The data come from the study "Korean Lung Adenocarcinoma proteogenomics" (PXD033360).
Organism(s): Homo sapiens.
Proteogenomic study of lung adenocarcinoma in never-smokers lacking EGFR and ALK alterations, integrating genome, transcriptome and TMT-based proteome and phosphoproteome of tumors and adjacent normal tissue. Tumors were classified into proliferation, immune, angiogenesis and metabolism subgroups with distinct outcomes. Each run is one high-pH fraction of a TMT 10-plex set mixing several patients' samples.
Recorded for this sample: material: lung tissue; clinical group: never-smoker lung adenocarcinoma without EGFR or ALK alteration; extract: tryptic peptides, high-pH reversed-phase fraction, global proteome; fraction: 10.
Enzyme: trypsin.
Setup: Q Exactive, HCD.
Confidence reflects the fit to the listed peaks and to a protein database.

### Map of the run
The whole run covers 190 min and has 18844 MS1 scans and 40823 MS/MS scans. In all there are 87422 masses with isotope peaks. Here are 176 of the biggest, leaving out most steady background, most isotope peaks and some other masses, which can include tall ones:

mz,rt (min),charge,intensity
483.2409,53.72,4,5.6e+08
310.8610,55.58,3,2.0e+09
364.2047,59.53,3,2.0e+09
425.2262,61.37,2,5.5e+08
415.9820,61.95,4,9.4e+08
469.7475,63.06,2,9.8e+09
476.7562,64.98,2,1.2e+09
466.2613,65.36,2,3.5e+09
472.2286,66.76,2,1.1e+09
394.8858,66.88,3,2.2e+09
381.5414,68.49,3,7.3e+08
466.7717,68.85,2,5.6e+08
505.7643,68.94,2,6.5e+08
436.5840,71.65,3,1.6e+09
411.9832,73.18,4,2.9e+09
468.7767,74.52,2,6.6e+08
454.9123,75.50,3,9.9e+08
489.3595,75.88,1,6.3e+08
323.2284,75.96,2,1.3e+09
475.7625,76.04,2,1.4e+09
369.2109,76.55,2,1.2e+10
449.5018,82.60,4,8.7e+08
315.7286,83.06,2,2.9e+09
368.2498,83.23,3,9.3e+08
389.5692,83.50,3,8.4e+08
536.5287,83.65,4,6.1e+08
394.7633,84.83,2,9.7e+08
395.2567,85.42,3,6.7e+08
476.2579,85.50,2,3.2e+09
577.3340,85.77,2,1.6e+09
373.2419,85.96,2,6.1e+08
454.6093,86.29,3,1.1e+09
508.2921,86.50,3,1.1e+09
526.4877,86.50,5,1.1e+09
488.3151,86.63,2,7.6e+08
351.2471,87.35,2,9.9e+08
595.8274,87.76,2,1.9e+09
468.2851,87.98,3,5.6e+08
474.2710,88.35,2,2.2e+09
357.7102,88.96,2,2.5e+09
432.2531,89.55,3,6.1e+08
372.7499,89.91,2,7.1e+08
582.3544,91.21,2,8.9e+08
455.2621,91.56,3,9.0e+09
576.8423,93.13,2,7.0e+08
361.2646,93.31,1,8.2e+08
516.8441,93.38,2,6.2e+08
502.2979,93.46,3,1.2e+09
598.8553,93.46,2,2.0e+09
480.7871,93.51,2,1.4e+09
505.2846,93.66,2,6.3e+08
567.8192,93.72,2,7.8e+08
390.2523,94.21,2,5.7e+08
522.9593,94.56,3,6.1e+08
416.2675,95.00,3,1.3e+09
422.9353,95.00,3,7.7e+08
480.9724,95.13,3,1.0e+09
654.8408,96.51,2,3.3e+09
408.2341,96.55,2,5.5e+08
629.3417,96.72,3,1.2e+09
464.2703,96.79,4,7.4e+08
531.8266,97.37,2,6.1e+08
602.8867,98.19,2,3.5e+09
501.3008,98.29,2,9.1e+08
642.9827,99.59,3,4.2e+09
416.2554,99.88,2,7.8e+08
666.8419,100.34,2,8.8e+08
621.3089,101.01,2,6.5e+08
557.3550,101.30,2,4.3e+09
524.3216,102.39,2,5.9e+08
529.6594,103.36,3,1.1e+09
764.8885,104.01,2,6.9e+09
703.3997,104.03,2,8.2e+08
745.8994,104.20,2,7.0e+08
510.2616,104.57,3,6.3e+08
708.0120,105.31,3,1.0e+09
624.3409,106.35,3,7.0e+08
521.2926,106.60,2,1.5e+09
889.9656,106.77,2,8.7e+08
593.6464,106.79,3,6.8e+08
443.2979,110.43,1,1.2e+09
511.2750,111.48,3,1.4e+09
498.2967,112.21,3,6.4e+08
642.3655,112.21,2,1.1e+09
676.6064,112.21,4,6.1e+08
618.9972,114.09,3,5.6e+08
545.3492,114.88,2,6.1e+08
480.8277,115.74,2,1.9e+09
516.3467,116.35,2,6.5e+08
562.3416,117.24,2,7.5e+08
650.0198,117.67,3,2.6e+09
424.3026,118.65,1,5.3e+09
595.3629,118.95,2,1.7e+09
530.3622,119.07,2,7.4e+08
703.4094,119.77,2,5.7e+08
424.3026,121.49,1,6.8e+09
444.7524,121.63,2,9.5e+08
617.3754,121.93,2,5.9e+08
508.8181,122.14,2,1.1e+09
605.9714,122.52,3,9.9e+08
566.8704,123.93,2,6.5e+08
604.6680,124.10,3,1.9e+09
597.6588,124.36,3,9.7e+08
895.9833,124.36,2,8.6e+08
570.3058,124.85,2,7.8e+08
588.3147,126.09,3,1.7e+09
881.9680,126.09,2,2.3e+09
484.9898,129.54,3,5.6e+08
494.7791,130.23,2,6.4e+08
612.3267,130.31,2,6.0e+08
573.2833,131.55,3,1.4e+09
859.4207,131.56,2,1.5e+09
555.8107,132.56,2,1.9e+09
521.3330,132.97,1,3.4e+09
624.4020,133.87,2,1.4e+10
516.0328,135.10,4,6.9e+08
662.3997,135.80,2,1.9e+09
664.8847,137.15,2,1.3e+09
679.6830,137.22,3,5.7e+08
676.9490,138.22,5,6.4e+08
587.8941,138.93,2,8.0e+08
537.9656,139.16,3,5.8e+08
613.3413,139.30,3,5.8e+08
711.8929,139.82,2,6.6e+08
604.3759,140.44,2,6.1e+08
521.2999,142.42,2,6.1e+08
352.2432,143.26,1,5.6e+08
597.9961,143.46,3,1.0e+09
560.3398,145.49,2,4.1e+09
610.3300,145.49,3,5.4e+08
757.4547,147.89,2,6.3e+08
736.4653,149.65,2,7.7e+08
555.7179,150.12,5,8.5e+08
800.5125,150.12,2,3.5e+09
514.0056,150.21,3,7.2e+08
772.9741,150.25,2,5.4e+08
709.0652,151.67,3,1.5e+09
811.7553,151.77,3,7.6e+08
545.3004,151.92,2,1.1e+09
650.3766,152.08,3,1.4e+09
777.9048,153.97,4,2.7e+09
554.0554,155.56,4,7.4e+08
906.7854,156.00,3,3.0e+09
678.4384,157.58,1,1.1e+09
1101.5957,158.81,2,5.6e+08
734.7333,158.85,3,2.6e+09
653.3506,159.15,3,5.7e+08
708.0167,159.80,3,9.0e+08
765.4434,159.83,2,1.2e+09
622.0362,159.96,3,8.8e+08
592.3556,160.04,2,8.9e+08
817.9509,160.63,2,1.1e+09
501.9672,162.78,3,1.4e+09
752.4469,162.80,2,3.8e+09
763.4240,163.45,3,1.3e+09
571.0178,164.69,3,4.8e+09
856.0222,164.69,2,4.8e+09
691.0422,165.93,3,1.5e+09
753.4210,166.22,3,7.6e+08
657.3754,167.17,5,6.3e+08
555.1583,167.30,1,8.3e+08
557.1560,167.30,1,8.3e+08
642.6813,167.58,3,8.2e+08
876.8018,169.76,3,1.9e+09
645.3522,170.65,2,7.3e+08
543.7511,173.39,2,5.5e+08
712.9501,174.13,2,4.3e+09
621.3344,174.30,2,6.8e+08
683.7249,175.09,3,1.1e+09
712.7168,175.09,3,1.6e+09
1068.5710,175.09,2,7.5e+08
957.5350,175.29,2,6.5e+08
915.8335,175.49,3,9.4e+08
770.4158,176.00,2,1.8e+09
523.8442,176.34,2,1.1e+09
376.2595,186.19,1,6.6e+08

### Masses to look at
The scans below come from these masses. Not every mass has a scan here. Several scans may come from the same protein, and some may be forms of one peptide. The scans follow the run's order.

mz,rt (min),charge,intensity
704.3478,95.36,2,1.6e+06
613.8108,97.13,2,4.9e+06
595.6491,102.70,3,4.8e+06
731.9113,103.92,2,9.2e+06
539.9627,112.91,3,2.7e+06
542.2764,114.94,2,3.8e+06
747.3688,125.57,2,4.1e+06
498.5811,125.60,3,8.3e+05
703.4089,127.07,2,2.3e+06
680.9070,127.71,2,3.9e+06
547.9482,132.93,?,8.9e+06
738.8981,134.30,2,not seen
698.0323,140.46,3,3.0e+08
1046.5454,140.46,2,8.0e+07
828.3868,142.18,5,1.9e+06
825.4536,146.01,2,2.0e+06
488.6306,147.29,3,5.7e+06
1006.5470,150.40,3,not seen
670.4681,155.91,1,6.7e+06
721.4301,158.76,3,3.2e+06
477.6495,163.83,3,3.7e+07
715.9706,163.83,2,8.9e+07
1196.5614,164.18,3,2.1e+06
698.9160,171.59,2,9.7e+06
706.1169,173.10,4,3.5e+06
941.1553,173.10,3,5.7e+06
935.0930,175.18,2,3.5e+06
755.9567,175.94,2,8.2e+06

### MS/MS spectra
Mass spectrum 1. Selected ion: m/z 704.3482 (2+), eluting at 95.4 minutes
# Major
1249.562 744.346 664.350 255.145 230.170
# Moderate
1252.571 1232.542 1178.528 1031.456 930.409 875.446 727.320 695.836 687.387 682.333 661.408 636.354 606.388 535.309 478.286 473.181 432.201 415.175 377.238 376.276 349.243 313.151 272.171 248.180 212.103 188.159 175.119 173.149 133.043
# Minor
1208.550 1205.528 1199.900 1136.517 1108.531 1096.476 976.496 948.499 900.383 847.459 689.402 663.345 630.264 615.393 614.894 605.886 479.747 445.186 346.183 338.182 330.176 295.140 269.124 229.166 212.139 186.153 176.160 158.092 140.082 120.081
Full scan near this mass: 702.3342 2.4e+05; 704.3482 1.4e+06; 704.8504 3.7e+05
Ions assigned: F immonium 120.08, C(cam) immonium 133.04, y1-17 158.09, y1 175.12, internal PN 212.10, intact tag 230.17, y2-17 255.15, y2 272.17, internal PNT-18 295.14, internal PNT 313.15, a1 349.24, b1 377.24, y3-17 415.18, y3 432.20, internal PNTC[+57.0215] 473.18, b2 478.29, b3 535.31, y5-17 630.26, a4 636.35, b4 664.35, precursor-17^2+ 695.84, y6-17 727.32, y6 744.35, b6 875.45, y8 930.41, a7 948.50, b7 976.50, y9 1031.46, a8 1108.53, b8 1136.52
Candidates, best first: {"[+229.1629]-FTGEPNTC[+57.0215]PR": 0.99}
Source protein: Cysteine-rich protein 2 (CRIP2, P52943)

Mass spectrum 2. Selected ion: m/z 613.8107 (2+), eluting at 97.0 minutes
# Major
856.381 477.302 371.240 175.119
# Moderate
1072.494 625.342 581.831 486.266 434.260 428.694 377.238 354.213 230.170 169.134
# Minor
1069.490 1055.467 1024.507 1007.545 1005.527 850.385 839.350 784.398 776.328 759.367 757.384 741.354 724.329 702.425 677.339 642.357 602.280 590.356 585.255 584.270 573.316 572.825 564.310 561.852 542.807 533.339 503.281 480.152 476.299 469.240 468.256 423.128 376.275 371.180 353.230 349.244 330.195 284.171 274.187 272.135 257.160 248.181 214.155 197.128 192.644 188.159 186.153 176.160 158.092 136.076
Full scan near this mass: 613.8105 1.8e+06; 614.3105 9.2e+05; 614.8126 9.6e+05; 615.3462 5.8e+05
Ions assigned: y1-17 158.09, internal PV-28 169.13, y1 175.12, internal PV 197.13, intact tag 230.17, y2-17 257.16, internal RD 272.14, y2 274.19, a1 349.24, y3-18 353.23, y3-17 354.21, b4^2+ 371.18, y3 371.24, b1 377.24, internal C[+47.9847]RD 423.13, b5^2+ 428.69, b2 434.26, y4-18 468.26, y4-17 469.24, internal GC[+47.9847]RD 480.15, y4 486.27, b3 585.26, y5-17 625.34, b4-17 724.33, b4 741.35, y6-17 776.33, b5-17 839.35, y7 850.39, b5 856.38
Candidates, best first: {"[+229.1629]-FGC[+47.9847]RDPVR": 0.90}
Source protein: Glycogen phosphorylase, brain form (PYGB, P11216) (or a close relative)

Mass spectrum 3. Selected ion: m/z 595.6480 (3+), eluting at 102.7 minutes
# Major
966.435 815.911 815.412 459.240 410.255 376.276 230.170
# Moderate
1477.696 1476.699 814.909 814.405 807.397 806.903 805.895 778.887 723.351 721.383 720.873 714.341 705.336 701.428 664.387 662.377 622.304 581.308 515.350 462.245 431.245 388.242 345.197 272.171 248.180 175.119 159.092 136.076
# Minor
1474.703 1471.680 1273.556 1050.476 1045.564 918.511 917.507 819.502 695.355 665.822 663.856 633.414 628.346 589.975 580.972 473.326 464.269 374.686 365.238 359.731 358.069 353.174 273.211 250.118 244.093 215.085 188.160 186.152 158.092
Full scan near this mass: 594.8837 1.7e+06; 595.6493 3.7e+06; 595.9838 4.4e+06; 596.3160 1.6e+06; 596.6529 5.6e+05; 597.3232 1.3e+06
Ions assigned: Y immonium 136.08, W immonium 159.09, intact tag 230.17, internal QD 244.09, b1 345.20, y3^2+ 359.73, y1 376.28, y4^2+ 410.26, a2 431.25, b2 459.24, y2-17 515.35, precursor-17^3+ 589.98, b3 622.30, y8^2+ 663.86, a4 695.36, y3-17 701.43, b9^2+ 705.34, y9^2+ 720.87, b4 723.35, y4 819.50, y5-17 917.51, y5-17 13C 918.51, b6 966.44, y6-17 1045.56
Candidates, best first: {"[+229.1629]-DNYTQDTWRK[+229.1629]": 0.99}
Source protein: Cullin-4A (CUL4A, Q13619)

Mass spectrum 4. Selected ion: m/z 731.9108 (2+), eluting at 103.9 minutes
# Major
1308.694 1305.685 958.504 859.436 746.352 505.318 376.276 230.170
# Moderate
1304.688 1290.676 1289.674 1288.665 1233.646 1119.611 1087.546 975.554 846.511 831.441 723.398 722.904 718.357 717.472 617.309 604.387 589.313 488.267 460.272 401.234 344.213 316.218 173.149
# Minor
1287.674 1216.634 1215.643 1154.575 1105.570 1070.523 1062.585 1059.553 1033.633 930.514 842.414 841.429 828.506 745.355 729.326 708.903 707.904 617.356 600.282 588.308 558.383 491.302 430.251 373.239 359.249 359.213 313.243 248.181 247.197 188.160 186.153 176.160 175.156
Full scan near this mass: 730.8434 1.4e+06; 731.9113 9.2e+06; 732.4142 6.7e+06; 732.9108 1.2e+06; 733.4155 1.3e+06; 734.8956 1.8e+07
Ions assigned: intact tag 230.17, a1 316.22, b1 344.21, y1-17 359.25, a2 373.24, y1 376.28, b2 401.23, a3 460.27, b3 488.27, y2 505.32, a4 589.31, b4-17 600.28, y3 604.39, b4 617.31, y4 717.47, a5 718.36, precursor-18^2+ 722.90, precursor-17^2+ 723.40, b5-17 729.33, b5 746.35, y5-18 828.51, a6 831.44, b6-18 841.43, b6-17 842.41, y5 846.51, b6 859.44, a7 930.51, b7 958.50, y6 975.55, a8 1059.55, y7 1062.59, b8-17 1070.52, b8 1087.55, y8 1119.61
Candidates, best first: {"[+229.1629]-NGSEELVEK[+229.1629]": 0.99}
Source protein: Integrin-linked kinase-associated serine/threonine phosphatase 2C (ILKAP, Q9H0C8)

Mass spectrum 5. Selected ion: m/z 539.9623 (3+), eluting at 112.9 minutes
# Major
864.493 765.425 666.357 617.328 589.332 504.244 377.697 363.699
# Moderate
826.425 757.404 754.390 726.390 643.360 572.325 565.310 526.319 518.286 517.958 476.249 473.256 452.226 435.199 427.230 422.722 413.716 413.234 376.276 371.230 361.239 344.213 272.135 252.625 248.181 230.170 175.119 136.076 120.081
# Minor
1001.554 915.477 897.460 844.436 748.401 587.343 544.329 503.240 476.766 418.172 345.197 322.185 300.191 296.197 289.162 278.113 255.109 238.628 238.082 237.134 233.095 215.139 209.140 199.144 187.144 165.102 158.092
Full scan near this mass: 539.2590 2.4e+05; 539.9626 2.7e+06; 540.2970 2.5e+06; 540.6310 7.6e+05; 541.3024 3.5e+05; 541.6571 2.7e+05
Ions assigned: Y immonium 136.08, y1-17 158.09, y1 175.12, internal TL-28 187.14, internal VV 199.14, internal HV-28 209.14, internal TL 215.14, intact tag 230.17, internal HV 237.13, y2-17 272.14, internal YN 278.11, y2 289.16, internal VVT 300.19, b1 344.21, b4^2+ 377.70, b5^2+ 427.23, y3-17 435.20, y3 452.23, a2 476.25, b6^2+ 476.77, b2 504.24, b7-18^2+ 518.29, y4 565.31, a3 589.33, b3 617.33, y5 666.36, a4 726.39, y6-17 748.40, b4 754.39, y6 765.43, y7 864.49, y8 1001.55
Candidates, best first: {"[+229.1629]-NC[+57.0215]LHVVTLYNR": 0.99}
Source protein: Glycogen phosphorylase, brain form (PYGB, P11216)

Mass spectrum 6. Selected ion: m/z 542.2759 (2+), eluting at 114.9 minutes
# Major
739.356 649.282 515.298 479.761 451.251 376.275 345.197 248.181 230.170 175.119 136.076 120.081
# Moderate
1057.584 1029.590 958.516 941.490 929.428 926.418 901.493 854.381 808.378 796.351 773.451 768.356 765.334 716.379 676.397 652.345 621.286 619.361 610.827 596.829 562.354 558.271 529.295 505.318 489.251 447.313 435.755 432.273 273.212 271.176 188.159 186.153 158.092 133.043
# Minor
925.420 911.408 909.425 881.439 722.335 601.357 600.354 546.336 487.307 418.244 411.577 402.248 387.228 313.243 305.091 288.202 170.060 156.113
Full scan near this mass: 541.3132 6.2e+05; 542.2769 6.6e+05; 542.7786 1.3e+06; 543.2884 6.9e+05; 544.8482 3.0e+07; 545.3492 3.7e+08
Ions assigned: nothing assigned
Candidates, best first: unassigned

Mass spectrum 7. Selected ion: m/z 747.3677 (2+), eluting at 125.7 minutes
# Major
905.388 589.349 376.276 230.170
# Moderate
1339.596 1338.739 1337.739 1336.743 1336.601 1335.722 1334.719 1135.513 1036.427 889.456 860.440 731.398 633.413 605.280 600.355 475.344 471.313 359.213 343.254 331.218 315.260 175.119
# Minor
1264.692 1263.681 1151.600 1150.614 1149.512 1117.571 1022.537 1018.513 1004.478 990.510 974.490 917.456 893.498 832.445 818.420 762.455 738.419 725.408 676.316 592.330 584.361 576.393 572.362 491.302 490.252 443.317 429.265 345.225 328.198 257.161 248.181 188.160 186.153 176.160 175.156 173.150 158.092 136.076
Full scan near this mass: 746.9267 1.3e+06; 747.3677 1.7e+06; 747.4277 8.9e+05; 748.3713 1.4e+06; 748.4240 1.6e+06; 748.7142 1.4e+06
Ions assigned: y1-17 158.09, y1 175.12, intact tag 230.17, y2-17 257.16, y3-17 328.20, a1 331.22, y3 345.23, b1 359.21, b2 490.25, y5 589.35, b3 605.28, b4 676.32, y8 818.42, y9 889.46, b7 905.39, y10 1004.48, b8 1036.43, y11 1135.51, b9 1149.51
Candidates, best first: {"[+229.1629]-EMDAGGDMIAVR": 0.99}
Source protein: Gasdermin-B (GSDMB, Q8TAX9)

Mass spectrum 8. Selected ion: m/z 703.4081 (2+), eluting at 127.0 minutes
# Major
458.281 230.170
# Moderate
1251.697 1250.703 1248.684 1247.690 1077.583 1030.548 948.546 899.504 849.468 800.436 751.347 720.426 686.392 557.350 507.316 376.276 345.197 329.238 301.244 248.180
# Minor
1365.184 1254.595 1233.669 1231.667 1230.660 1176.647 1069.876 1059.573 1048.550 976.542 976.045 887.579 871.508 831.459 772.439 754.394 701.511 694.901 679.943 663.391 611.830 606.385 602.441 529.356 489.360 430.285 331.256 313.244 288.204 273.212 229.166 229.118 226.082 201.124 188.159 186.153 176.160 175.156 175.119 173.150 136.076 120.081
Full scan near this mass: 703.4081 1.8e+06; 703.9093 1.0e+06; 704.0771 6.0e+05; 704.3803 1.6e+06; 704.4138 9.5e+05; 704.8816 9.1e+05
Ions assigned: internal EV-28 201.12, internal EV 229.12, intact tag 230.17, a1 301.24, b1 329.24, y1 376.28, a2 430.29, b2 458.28, y2 507.32, a3 529.36, b3 557.35, y3 606.39, b4 686.39, precursor-17^2+ 694.90, y4 720.43, a5 772.44, b5 800.44, y5-18 831.46, y5 849.47, a6 871.51, b6 899.50, y6 948.55, b7 1030.55, y7-18 1059.57, y7 1077.58
Candidates, best first: {"[+229.1629]-VEVENVMK[+229.1629]": 0.99}
Source protein: Supervillin (SVIL, O95425)

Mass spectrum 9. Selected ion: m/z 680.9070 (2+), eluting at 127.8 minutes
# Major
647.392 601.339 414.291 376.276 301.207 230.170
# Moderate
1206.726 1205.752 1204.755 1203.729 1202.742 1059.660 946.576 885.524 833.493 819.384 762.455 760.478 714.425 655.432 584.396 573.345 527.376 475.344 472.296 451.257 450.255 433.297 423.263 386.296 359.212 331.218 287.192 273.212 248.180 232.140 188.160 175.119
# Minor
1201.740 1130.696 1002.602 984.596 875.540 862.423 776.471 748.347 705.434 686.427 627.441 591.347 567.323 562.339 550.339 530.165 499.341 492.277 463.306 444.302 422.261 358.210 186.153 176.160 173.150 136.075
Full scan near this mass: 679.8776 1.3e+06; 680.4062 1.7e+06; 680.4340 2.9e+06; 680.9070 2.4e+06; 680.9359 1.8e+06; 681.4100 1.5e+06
Ions assigned: intact tag 230.17, a1 331.22, b1 359.21, y1 376.28, a2 444.30, y2 463.31, b2 472.30, y3 550.34, a3 573.35, b3 601.34, y4 647.39, a4 686.43, b4 714.43, y5 760.48, y7-18 984.60, y7 1002.60
Candidates, best first: {"[+229.1629]-ELELPSSK[+229.1629]": 0.99}
Source protein: Supervillin (SVIL, O95425)
Likely interfering peptide: [+229.1629]-AILGATEVK[+229.1629] (2+), giving b2 414.29, y2 475.34, b3 527.38, b4 584.40, b5 655.43, y4 705.43, y5 776.47, y6 833.49, b7 885.52, y7 946.58, y8 1059.66

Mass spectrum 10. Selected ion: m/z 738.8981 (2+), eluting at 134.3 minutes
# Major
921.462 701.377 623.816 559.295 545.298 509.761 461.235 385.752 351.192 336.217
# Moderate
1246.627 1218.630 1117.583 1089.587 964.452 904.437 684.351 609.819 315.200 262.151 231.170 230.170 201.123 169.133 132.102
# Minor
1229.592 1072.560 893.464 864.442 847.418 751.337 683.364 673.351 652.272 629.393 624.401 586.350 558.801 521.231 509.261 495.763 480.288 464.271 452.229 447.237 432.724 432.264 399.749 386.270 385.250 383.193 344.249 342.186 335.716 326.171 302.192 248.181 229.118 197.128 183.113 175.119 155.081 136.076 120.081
Ions assigned: y1 132.10, Y immonium 136.08, internal GP 155.08, internal PV-28 169.13, internal PV 197.13, internal VE-28 201.12, internal VE 229.12, intact tag 230.17, y2 231.17, internal PVE 326.17, internal GPVE 383.19, b1 386.27, b5^2+ 432.72, b6-18^2+ 452.23, b6^2+ 461.24, b7^2+ 509.76, b8^2+ 559.30, b3 586.35, b9^2+ 623.82, b10^2+ 673.35, b4-18 683.36, b4-17 684.35, b4 701.38, b5-17 847.42, b5 864.44, a6 893.46, b6-17 904.44, b6 921.46, a8 1089.59, b8 1117.58, a9 1218.63, b9-17 1229.59, b9 1246.63
Candidates, best first: {"[+229.1629]-RAEDYGPVEVI": 0.99}
Source protein: Putative lipid scramblase CLPTM1 (CLPTM1, O96005)

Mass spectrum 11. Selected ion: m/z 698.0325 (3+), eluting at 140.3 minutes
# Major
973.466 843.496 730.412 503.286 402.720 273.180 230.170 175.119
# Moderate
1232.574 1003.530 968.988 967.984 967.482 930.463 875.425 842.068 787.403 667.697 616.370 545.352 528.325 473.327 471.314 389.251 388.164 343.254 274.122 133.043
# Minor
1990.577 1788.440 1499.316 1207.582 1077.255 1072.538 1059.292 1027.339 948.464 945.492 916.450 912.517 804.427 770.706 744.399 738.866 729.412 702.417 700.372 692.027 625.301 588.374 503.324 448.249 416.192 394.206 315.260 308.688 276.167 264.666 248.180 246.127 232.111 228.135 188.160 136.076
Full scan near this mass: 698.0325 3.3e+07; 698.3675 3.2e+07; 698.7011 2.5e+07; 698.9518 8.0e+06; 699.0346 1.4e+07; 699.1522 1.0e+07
Ions assigned: C(cam) immonium 133.04, y1 175.12, internal LN 228.14, intact tag 230.17, internal C[+57.0215]L-28 246.13, y4-17^2+ 264.67, y4^2+ 273.18, internal C[+57.0215]L 274.12, y2 276.17, a1 315.26, b1 343.25, internal C[+57.0215]LN 388.16, y3 389.25, y7-17^2+ 394.21, y7^2+ 402.72, internal SGDR 416.19, b2 503.29, y4-17 528.33, y4 545.35, a3 588.37, b3 616.37, y11^2+ 625.30, precursor-18^3+ 692.03, y6-17 700.37, a4 702.42, b4 730.41, y13^2+ 738.87, y7-17 787.40, y7 804.43, b5 843.50, y15^2+ 875.43, y8-17 916.45, y9-17 973.47, b6 1003.53, y10-17 1072.54, y11-17 1232.57
Candidates, best first: {"[+229.1629]-LC[+57.0215]LNIC[+57.0215]VGESGDRLTR": 0.99}
Source protein: Large ribosomal subunit protein uL5 (RPL11, P62913)

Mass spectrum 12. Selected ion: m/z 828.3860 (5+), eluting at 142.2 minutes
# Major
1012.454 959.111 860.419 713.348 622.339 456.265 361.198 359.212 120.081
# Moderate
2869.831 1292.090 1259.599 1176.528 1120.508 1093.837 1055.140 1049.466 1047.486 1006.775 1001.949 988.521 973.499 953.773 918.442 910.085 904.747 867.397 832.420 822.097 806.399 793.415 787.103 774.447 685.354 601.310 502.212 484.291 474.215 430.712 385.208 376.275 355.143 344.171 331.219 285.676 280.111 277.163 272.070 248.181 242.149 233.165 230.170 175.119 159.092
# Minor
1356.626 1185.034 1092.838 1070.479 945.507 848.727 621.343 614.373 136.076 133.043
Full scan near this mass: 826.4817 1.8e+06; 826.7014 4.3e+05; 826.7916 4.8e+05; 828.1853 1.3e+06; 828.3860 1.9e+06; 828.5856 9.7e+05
Ions assigned: F immonium 120.08, C(cam) immonium 133.04, W immonium 159.09, y1 175.12, intact tag 230.17, internal LQ 242.15, a1 331.22, y2-17 344.17, internal PPC[+57.0215] 355.14, b1 359.21, y2 361.20, b2 456.27, internal PPC[+57.0215]F 502.21, a4 685.35, b4 713.35, a5 832.42, b5 860.42, y22^3+ 867.40, y23^3+ 910.09, y7 918.44, a6 945.51, y24^3+ 959.11, b6 973.50, y16-17^2+ 1001.95, y25^3+ 1012.45, y8 1047.49, y26^3+ 1055.14, y17-17^2+ 1070.48, y27^3+ 1092.84, y9 1176.53, y22-17^2+ 1292.09
Candidates, best first: {"[+229.1629]-EPPC[+57.0215]FLQC[+57.0215]FQGGMVVHSGRREEEEENVQSEWR selected as M+2": 0.85}
Source protein: Supervillin (SVIL, O95425)

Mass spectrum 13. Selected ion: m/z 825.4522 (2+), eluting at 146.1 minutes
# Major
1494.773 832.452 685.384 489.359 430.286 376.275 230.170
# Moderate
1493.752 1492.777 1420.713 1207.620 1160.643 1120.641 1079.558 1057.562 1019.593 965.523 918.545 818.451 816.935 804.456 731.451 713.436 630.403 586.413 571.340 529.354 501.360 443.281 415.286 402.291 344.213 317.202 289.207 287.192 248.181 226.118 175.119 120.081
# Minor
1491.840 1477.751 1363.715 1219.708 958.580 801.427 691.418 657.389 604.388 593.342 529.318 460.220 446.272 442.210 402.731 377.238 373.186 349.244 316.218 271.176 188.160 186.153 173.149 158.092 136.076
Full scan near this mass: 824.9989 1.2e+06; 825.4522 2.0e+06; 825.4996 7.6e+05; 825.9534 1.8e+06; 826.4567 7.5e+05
Ions assigned: F immonium 120.08, y1-17 158.09, y1 175.12, intact tag 230.17, y2-17 271.18, b1 287.19, a2 316.22, b2 344.21, internal FPQ 373.19, a3 415.29, b3 443.28, y4 446.27, internal PQFS 460.22, b4 571.34, y5 593.34, a5 657.39, b5 685.38, y7-17 801.43, a6 804.46, precursor-17^2+ 816.94, y7 818.45, b6 832.45, y8 965.52, b8 1057.56, y9 1079.56, y10 1207.62, y12 1363.72
Candidates, best first: {"[+229.1629]-GGVQNFPQFSALR": 0.99}
Source protein: E3 ubiquitin-protein ligase HUWE1 (HUWE1, Q7Z6Z7)

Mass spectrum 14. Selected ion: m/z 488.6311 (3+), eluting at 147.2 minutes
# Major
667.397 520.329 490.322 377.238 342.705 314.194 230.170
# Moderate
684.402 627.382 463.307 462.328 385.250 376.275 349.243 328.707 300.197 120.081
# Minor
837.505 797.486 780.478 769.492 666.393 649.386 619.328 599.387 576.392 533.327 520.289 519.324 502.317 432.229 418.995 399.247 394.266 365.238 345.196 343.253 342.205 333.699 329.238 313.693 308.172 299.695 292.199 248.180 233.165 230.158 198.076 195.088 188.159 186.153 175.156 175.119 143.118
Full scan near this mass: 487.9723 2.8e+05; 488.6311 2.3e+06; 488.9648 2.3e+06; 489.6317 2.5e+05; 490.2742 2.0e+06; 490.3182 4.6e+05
Ions assigned: F immonium 120.08, internal HG 195.09, intact tag 230.17, internal LHG 308.17, b3^2+ 314.19, b4-18^2+ 333.70, b4^2+ 342.71, a1 349.24, y1 376.28, b1 377.24, b5^2+ 399.25, a2 462.33, y2 463.31, b2 490.32, y3-18 502.32, y3 520.33, a3 599.39, b3 627.38, y4-18 649.39, b4-18 666.39, y4 667.40, b4 684.40, a5 769.49, y5 780.48, b5 797.49, y6 837.51
Candidates, best first: {"[+229.1629]-FLHGLFGSK[+229.1629]": 0.99}
Source protein: sn-1-specific diacylglycerol lipase ABHD11 (ABHD11, Q8NFV4)

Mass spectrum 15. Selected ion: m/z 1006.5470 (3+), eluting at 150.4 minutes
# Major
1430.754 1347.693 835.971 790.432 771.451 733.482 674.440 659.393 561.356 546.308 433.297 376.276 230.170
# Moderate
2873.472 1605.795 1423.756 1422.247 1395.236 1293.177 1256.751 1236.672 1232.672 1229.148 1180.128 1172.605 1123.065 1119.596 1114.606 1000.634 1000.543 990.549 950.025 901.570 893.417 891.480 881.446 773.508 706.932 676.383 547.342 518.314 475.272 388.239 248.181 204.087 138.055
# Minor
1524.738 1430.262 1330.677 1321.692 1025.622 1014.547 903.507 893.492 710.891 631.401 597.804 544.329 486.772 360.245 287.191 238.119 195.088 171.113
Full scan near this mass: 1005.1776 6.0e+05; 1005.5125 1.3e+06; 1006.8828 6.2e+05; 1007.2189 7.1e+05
Ions assigned: intact tag 230.17, b1 287.19, a2 360.25, y1 376.28, b2 388.24, y2 433.30, b3 475.27, a4 518.31, y3-17 544.33, b4 546.31, y3 561.36, a5 631.40, b5 659.39, y4 674.44, y11^2+ 706.93, y12^2+ 771.45, y5 773.51, b6 790.43, y13^2+ 835.97, b14^2+ 881.45, b7 891.48, y14^2+ 893.49, y6 901.57, y15^2+ 950.03, b8 990.55, precursor-18^3+ 1000.54, y7 1000.63, y16^2+ 1014.55, y18^2+ 1114.61, b9 1119.60, b19^2+ 1123.07, b20^2+ 1172.61, y19^2+ 1180.13, b21^2+ 1229.15, b10 1232.67, y20^2+ 1236.67, y10 1256.75, b22^2+ 1293.18, b23^2+ 1321.69, b11 1347.69, b13 1605.80
Candidates, best first: {"[+229.1629]-GTSALMTVELDEERGAQVQVLQGK[+229.1629]": 0.99}
Source protein: Supervillin (SVIL, O95425)

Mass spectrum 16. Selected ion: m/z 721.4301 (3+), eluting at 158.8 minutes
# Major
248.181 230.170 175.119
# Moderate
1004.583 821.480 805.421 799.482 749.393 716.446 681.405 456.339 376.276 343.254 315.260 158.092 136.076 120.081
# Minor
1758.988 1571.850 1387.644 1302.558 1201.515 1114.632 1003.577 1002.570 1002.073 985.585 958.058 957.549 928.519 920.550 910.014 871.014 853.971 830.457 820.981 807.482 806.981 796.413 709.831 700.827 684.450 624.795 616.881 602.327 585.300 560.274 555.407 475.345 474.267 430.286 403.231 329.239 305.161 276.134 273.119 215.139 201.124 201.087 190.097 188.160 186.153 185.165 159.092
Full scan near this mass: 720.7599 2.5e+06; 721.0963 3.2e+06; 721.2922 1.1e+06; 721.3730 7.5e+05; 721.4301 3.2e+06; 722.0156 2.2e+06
Ions assigned: nothing assigned
Candidates, best first: no confident match

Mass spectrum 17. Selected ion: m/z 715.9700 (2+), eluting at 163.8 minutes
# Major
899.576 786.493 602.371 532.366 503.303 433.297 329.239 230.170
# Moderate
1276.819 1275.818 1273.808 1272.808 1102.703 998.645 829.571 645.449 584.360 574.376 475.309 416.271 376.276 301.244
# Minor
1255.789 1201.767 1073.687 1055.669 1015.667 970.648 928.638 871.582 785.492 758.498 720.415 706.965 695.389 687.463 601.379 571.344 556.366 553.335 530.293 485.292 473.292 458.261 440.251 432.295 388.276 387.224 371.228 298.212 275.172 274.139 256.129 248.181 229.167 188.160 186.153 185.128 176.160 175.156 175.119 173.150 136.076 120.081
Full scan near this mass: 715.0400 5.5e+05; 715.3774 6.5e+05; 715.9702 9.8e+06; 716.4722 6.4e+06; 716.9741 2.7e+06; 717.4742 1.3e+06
Ions assigned: internal LA 185.13, intact tag 230.17, internal SSV-18 256.13, internal SSV 274.14, internal LAL 298.21, a1 301.24, b1 329.24, internal SVLA 371.23, y1 376.28, internal SSVL 387.22, a2 388.28, b2 416.27, y2 433.30, a3 475.31, b3-18 485.29, b3 503.30, y3 532.37, a4 574.38, b4-18 584.36, b4 602.37, y4 645.45, precursor-18^2+ 706.97, a6 758.50, b6 786.49, y6 829.57, a7 871.58, b7 899.58, y7 928.64, a8 970.65, b8 998.65, y8 1015.67, b9 1055.67, y9 1102.70
Candidates, best first: {"[+229.1629]-VSSVLALVGK[+229.1629]": 0.99}
Source protein: Cytoglobin (CYGB, Q8WWM9)

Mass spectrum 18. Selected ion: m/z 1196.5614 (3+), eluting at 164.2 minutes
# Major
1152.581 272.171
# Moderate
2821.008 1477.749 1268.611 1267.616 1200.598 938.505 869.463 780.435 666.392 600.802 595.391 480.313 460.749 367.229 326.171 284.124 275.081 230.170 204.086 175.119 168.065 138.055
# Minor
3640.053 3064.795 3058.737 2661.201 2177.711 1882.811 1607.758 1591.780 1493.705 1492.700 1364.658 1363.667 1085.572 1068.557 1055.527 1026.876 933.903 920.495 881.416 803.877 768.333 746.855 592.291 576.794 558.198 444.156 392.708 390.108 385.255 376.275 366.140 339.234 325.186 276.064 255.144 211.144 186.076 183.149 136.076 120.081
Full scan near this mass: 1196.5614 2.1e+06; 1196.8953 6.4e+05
Ions assigned: F immonium 120.08, Y immonium 136.08, y1 175.12, internal PL-28 183.15, internal PL 211.14, intact tag 230.17, y2-17 255.14, y2 272.17, internal NC[+57.0215] 275.08, internal C[+57.0215]D 276.06, internal PGE 284.12, internal INP 325.19, internal PLD 326.17, a1 339.23, b1 367.23, y3 385.26, internal NC[+57.0215]D 390.11, internal PGEC[+57.0215] 444.16, b6-18^2+ 460.75, b2 480.31, internal PGEC[+57.0215]N 558.20, y10^2+ 576.79, b8-17^2+ 592.29, y5 595.39, b8^2+ 600.80, b3 666.39, b10^2+ 746.86, b4 780.44, b11^2+ 803.88, y7 869.46, b6-18 920.50, b6 938.51, y9 1055.53, b7 1085.57, y10 1152.58, b8 1200.60, y11 1267.62, y11 13C 1268.61, b9 1363.67, y13 1477.75, b10 1492.70, b10 13C 1493.71, y14 1591.78
Candidates, best first: {"[+229.1629]-HLWNGTFDYENC[+57.0215]DINPLDPGEC[+57.0215]NPLIPR selected as M+2": 0.95}
Source protein: Supervillin (SVIL, O95425)

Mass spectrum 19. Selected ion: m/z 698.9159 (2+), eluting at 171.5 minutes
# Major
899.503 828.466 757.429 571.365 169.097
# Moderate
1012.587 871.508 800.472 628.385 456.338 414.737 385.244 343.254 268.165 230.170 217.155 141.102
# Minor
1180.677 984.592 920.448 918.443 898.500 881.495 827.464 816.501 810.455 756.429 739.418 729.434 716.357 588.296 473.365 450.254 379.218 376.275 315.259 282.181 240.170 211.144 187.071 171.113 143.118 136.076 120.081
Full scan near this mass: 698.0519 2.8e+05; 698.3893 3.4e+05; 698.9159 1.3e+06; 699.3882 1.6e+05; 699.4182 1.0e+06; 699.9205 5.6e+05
Ions assigned: internal PA-28 141.10, internal AV-28 143.12, internal PA 169.10, internal AV 171.11, internal GE 187.07, internal LP 211.14, y2 217.16, intact tag 230.17, internal PAV 268.17, internal ALP 282.18, a1 315.26, b1 343.25, y4 385.24, b2 456.34, b3 571.37, b4 628.39, a5 729.43, b5-18 739.42, b5 757.43, a6 800.47, b6-18 810.46, b6 828.47, a7 871.51, b7-18 881.50, b7 899.50, a8 984.59, b8 1012.59, b10 1180.68
Candidates, best first: {"[+229.1629]-LLDGEAALPAVV": 0.99}
Source protein: sn-1-specific diacylglycerol lipase ABHD11 (ABHD11, Q8NFV4)

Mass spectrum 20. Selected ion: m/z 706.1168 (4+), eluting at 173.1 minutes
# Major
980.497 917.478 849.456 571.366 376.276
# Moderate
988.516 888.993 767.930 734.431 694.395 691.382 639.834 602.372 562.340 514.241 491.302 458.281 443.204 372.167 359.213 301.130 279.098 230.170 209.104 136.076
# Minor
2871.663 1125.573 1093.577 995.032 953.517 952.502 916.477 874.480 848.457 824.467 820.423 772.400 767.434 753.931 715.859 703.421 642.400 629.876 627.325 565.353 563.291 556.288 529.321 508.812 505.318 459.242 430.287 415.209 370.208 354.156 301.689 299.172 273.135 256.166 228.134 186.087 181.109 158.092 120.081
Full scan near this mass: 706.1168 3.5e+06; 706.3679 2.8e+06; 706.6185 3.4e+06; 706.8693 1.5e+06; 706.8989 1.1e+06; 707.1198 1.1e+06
Ions assigned: Y immonium 136.08, internal NA-28 158.09, internal HA-28 181.11, internal NA 186.09, internal HA 209.10, internal LN 228.13, intact tag 230.17, internal ALA 256.17, internal YH-28 273.14, internal YD 279.10, internal LNA 299.17, internal YH 301.13, b1 359.21, internal NALA 370.21, internal AYH 372.17, y1 376.28, a2 430.29, internal AAYH 443.20, b2 458.28, y6^2+ 459.24, y2 491.30, y3 562.34, y8^2+ 563.29, b3 571.37, y4 691.38, y11^2+ 715.86, b4 734.43, y12^2+ 772.40, y5 820.42, b5 849.46, y6 917.48, a6 952.50, b6 980.50, y7 988.52, b7 1093.58, y8 1125.57
Candidates, best first: {"[+229.1629]-EVIYDMLNALAAYHAPEEADK[+229.1629]": 0.99}
Source protein: E3 ubiquitin-protein ligase HUWE1 (HUWE1, Q7Z6Z7)

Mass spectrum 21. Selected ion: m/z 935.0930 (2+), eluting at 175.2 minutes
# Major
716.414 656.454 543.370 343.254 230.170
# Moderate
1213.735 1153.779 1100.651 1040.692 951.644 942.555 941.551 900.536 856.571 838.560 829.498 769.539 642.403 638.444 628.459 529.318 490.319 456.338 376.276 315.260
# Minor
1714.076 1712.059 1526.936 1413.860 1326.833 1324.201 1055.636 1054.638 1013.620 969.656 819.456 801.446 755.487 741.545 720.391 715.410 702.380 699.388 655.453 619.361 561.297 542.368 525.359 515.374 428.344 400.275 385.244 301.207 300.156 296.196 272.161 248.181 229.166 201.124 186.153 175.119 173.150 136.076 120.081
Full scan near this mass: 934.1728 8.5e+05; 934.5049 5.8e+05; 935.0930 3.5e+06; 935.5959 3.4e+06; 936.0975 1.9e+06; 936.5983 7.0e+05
Ions assigned: internal LS 201.12, intact tag 230.17, internal SIA 272.16, a1 315.26, b1 343.25, y1 376.28, internal ISIA 385.24, a2 428.34, b2 456.34, y2 490.32, a3 515.37, b3-18 525.36, b3 543.37, y3 619.36, a4 628.46, b4-18 638.44, b4 656.45, y4-17 699.39, y4 716.41, a5 741.55, b5 769.54, y5 829.50, b6-18 838.56, b6 856.57, y6 900.54, b7-18 951.64, b7 969.66, y7 1013.62, b8 1040.69, y8 1100.65, b9 1153.78, y9 1213.74, y11 1413.86, y12 1526.94
Candidates, best first: {"[+229.1629]-LLSLISIALPENK[+229.1629]": 0.99}
Source protein: E3 ubiquitin-protein ligase HUWE1 (HUWE1, Q7Z6Z7)

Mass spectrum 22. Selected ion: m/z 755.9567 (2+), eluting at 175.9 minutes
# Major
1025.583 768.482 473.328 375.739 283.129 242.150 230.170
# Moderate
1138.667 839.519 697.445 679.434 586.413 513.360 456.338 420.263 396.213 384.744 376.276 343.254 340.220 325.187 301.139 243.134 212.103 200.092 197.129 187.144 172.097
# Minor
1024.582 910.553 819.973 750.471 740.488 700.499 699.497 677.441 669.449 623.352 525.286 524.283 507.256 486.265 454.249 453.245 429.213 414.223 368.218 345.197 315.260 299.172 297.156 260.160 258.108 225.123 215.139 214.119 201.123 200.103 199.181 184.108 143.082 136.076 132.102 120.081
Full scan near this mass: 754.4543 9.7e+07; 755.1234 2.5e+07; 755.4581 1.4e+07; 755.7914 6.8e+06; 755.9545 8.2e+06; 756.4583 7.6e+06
Ions assigned: y1 132.10, internal AAA 214.12, intact tag 230.17, y2-18 242.15, y2-17 243.13, internal AAD 258.11, y2 260.16, a1 315.26, b1 343.25, b2 456.34, b3 513.36, a5 669.45, b5-18 679.43, b5 697.45, a6 740.49, b6-18 750.47, b6 768.48, b7 839.52, b8 910.55, b9 1025.58, b10 1138.67
Candidates, best first: {"[+229.1629]-LLGPSAAADILQL": 0.99}
Source protein: E3 ubiquitin-protein ligase HUWE1 (HUWE1, Q7Z6Z7)

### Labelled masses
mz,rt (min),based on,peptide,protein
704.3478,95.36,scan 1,[+229.1629]-FTGEPNTC[+57.0215]PR,CRIP2
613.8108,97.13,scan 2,[+229.1629]-FGC[+47.9847]RDPVR,PYGB (or a close relative)
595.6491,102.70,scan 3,[+229.1629]-DNYTQDTWRK[+229.1629],CUL4A
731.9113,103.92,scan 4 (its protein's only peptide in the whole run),[+229.1629]-NGSEELVEK[+229.1629],ILKAP (rests on one peptide)
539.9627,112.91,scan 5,[+229.1629]-NC[+57.0215]LHVVTLYNR,PYGB
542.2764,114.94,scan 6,unknown,-
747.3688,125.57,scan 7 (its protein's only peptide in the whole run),[+229.1629]-EMDAGGDMIAVR,GSDMB (rests on one peptide)
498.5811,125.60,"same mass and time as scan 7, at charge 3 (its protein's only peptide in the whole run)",[+229.1629]-EMDAGGDMIAVR,GSDMB (rests on one peptide)
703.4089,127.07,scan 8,[+229.1629]-VEVENVMK[+229.1629],SVIL
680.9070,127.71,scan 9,[+229.1629]-ELELPSSK[+229.1629],SVIL
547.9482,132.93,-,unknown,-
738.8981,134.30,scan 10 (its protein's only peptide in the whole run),[+229.1629]-RAEDYGPVEVI,CLPTM1 (rests on one peptide)
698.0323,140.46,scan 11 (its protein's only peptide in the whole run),[+229.1629]-LC[+57.0215]LNIC[+57.0215]VGESGDRLTR,RPL11 (rests on one peptide)
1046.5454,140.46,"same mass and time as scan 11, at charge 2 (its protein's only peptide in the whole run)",[+229.1629]-LC[+57.0215]LNIC[+57.0215]VGESGDRLTR,RPL11 (rests on one peptide)
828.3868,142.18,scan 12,[+229.1629]-EPPC[+57.0215]FLQC[+57.0215]FQGGMVVHSGRREEEEENVQSEWR selected as M+2,SVIL
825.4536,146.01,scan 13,[+229.1629]-GGVQNFPQFSALR,HUWE1
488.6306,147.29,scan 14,[+229.1629]-FLHGLFGSK[+229.1629],ABHD11
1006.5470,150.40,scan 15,[+229.1629]-GTSALMTVELDEERGAQVQVLQGK[+229.1629],SVIL
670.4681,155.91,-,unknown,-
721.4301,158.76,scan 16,unknown,-
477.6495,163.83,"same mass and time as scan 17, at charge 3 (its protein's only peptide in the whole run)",[+229.1629]-VSSVLALVGK[+229.1629],CYGB (rests on one peptide)
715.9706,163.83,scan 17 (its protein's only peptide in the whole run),[+229.1629]-VSSVLALVGK[+229.1629],CYGB (rests on one peptide)
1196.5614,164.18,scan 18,[+229.1629]-HLWNGTFDYENC[+57.0215]DINPLDPGEC[+57.0215]NPLIPR selected as M+2,SVIL
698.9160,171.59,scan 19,[+229.1629]-LLDGEAALPAVV,ABHD11
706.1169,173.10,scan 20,[+229.1629]-EVIYDMLNALAAYHAPEEADK[+229.1629],HUWE1
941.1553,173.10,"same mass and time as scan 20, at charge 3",[+229.1629]-EVIYDMLNALAAYHAPEEADK[+229.1629],HUWE1
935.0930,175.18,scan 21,[+229.1629]-LLSLISIALPENK[+229.1629],HUWE1
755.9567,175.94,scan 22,[+229.1629]-LLGPSAAADILQL,HUWE1

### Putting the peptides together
- Scans 2 and 5: 2 peptides of Glycogen phosphorylase, brain form (PYGB, P11216). These scans cover residues 317-324 and 580-590 of its 843 residues. 1 of the peptides could also come from a close relative.
- Scans 8, 9, 12, 15 and 18: 5 peptides of Supervillin (SVIL, O95425). These scans cover residues 570-577, 1041-1048, 1625-1652 and 1827-1882 of its 2214 residues.
- Scans 13, 20, 21 and 22: 4 peptides of E3 ubiquitin-protein ligase HUWE1 (HUWE1, Q7Z6Z7). These scans cover residues 1228-1240, 1944-1964, 2580-2592 and 3456-3468 of its 4374 residues.
- Scans 14 and 19: 2 peptides of sn-1-specific diacylglycerol lipase ABHD11 (ABHD11, Q8NFV4). These scans cover residues 50-70 of its 306 residues.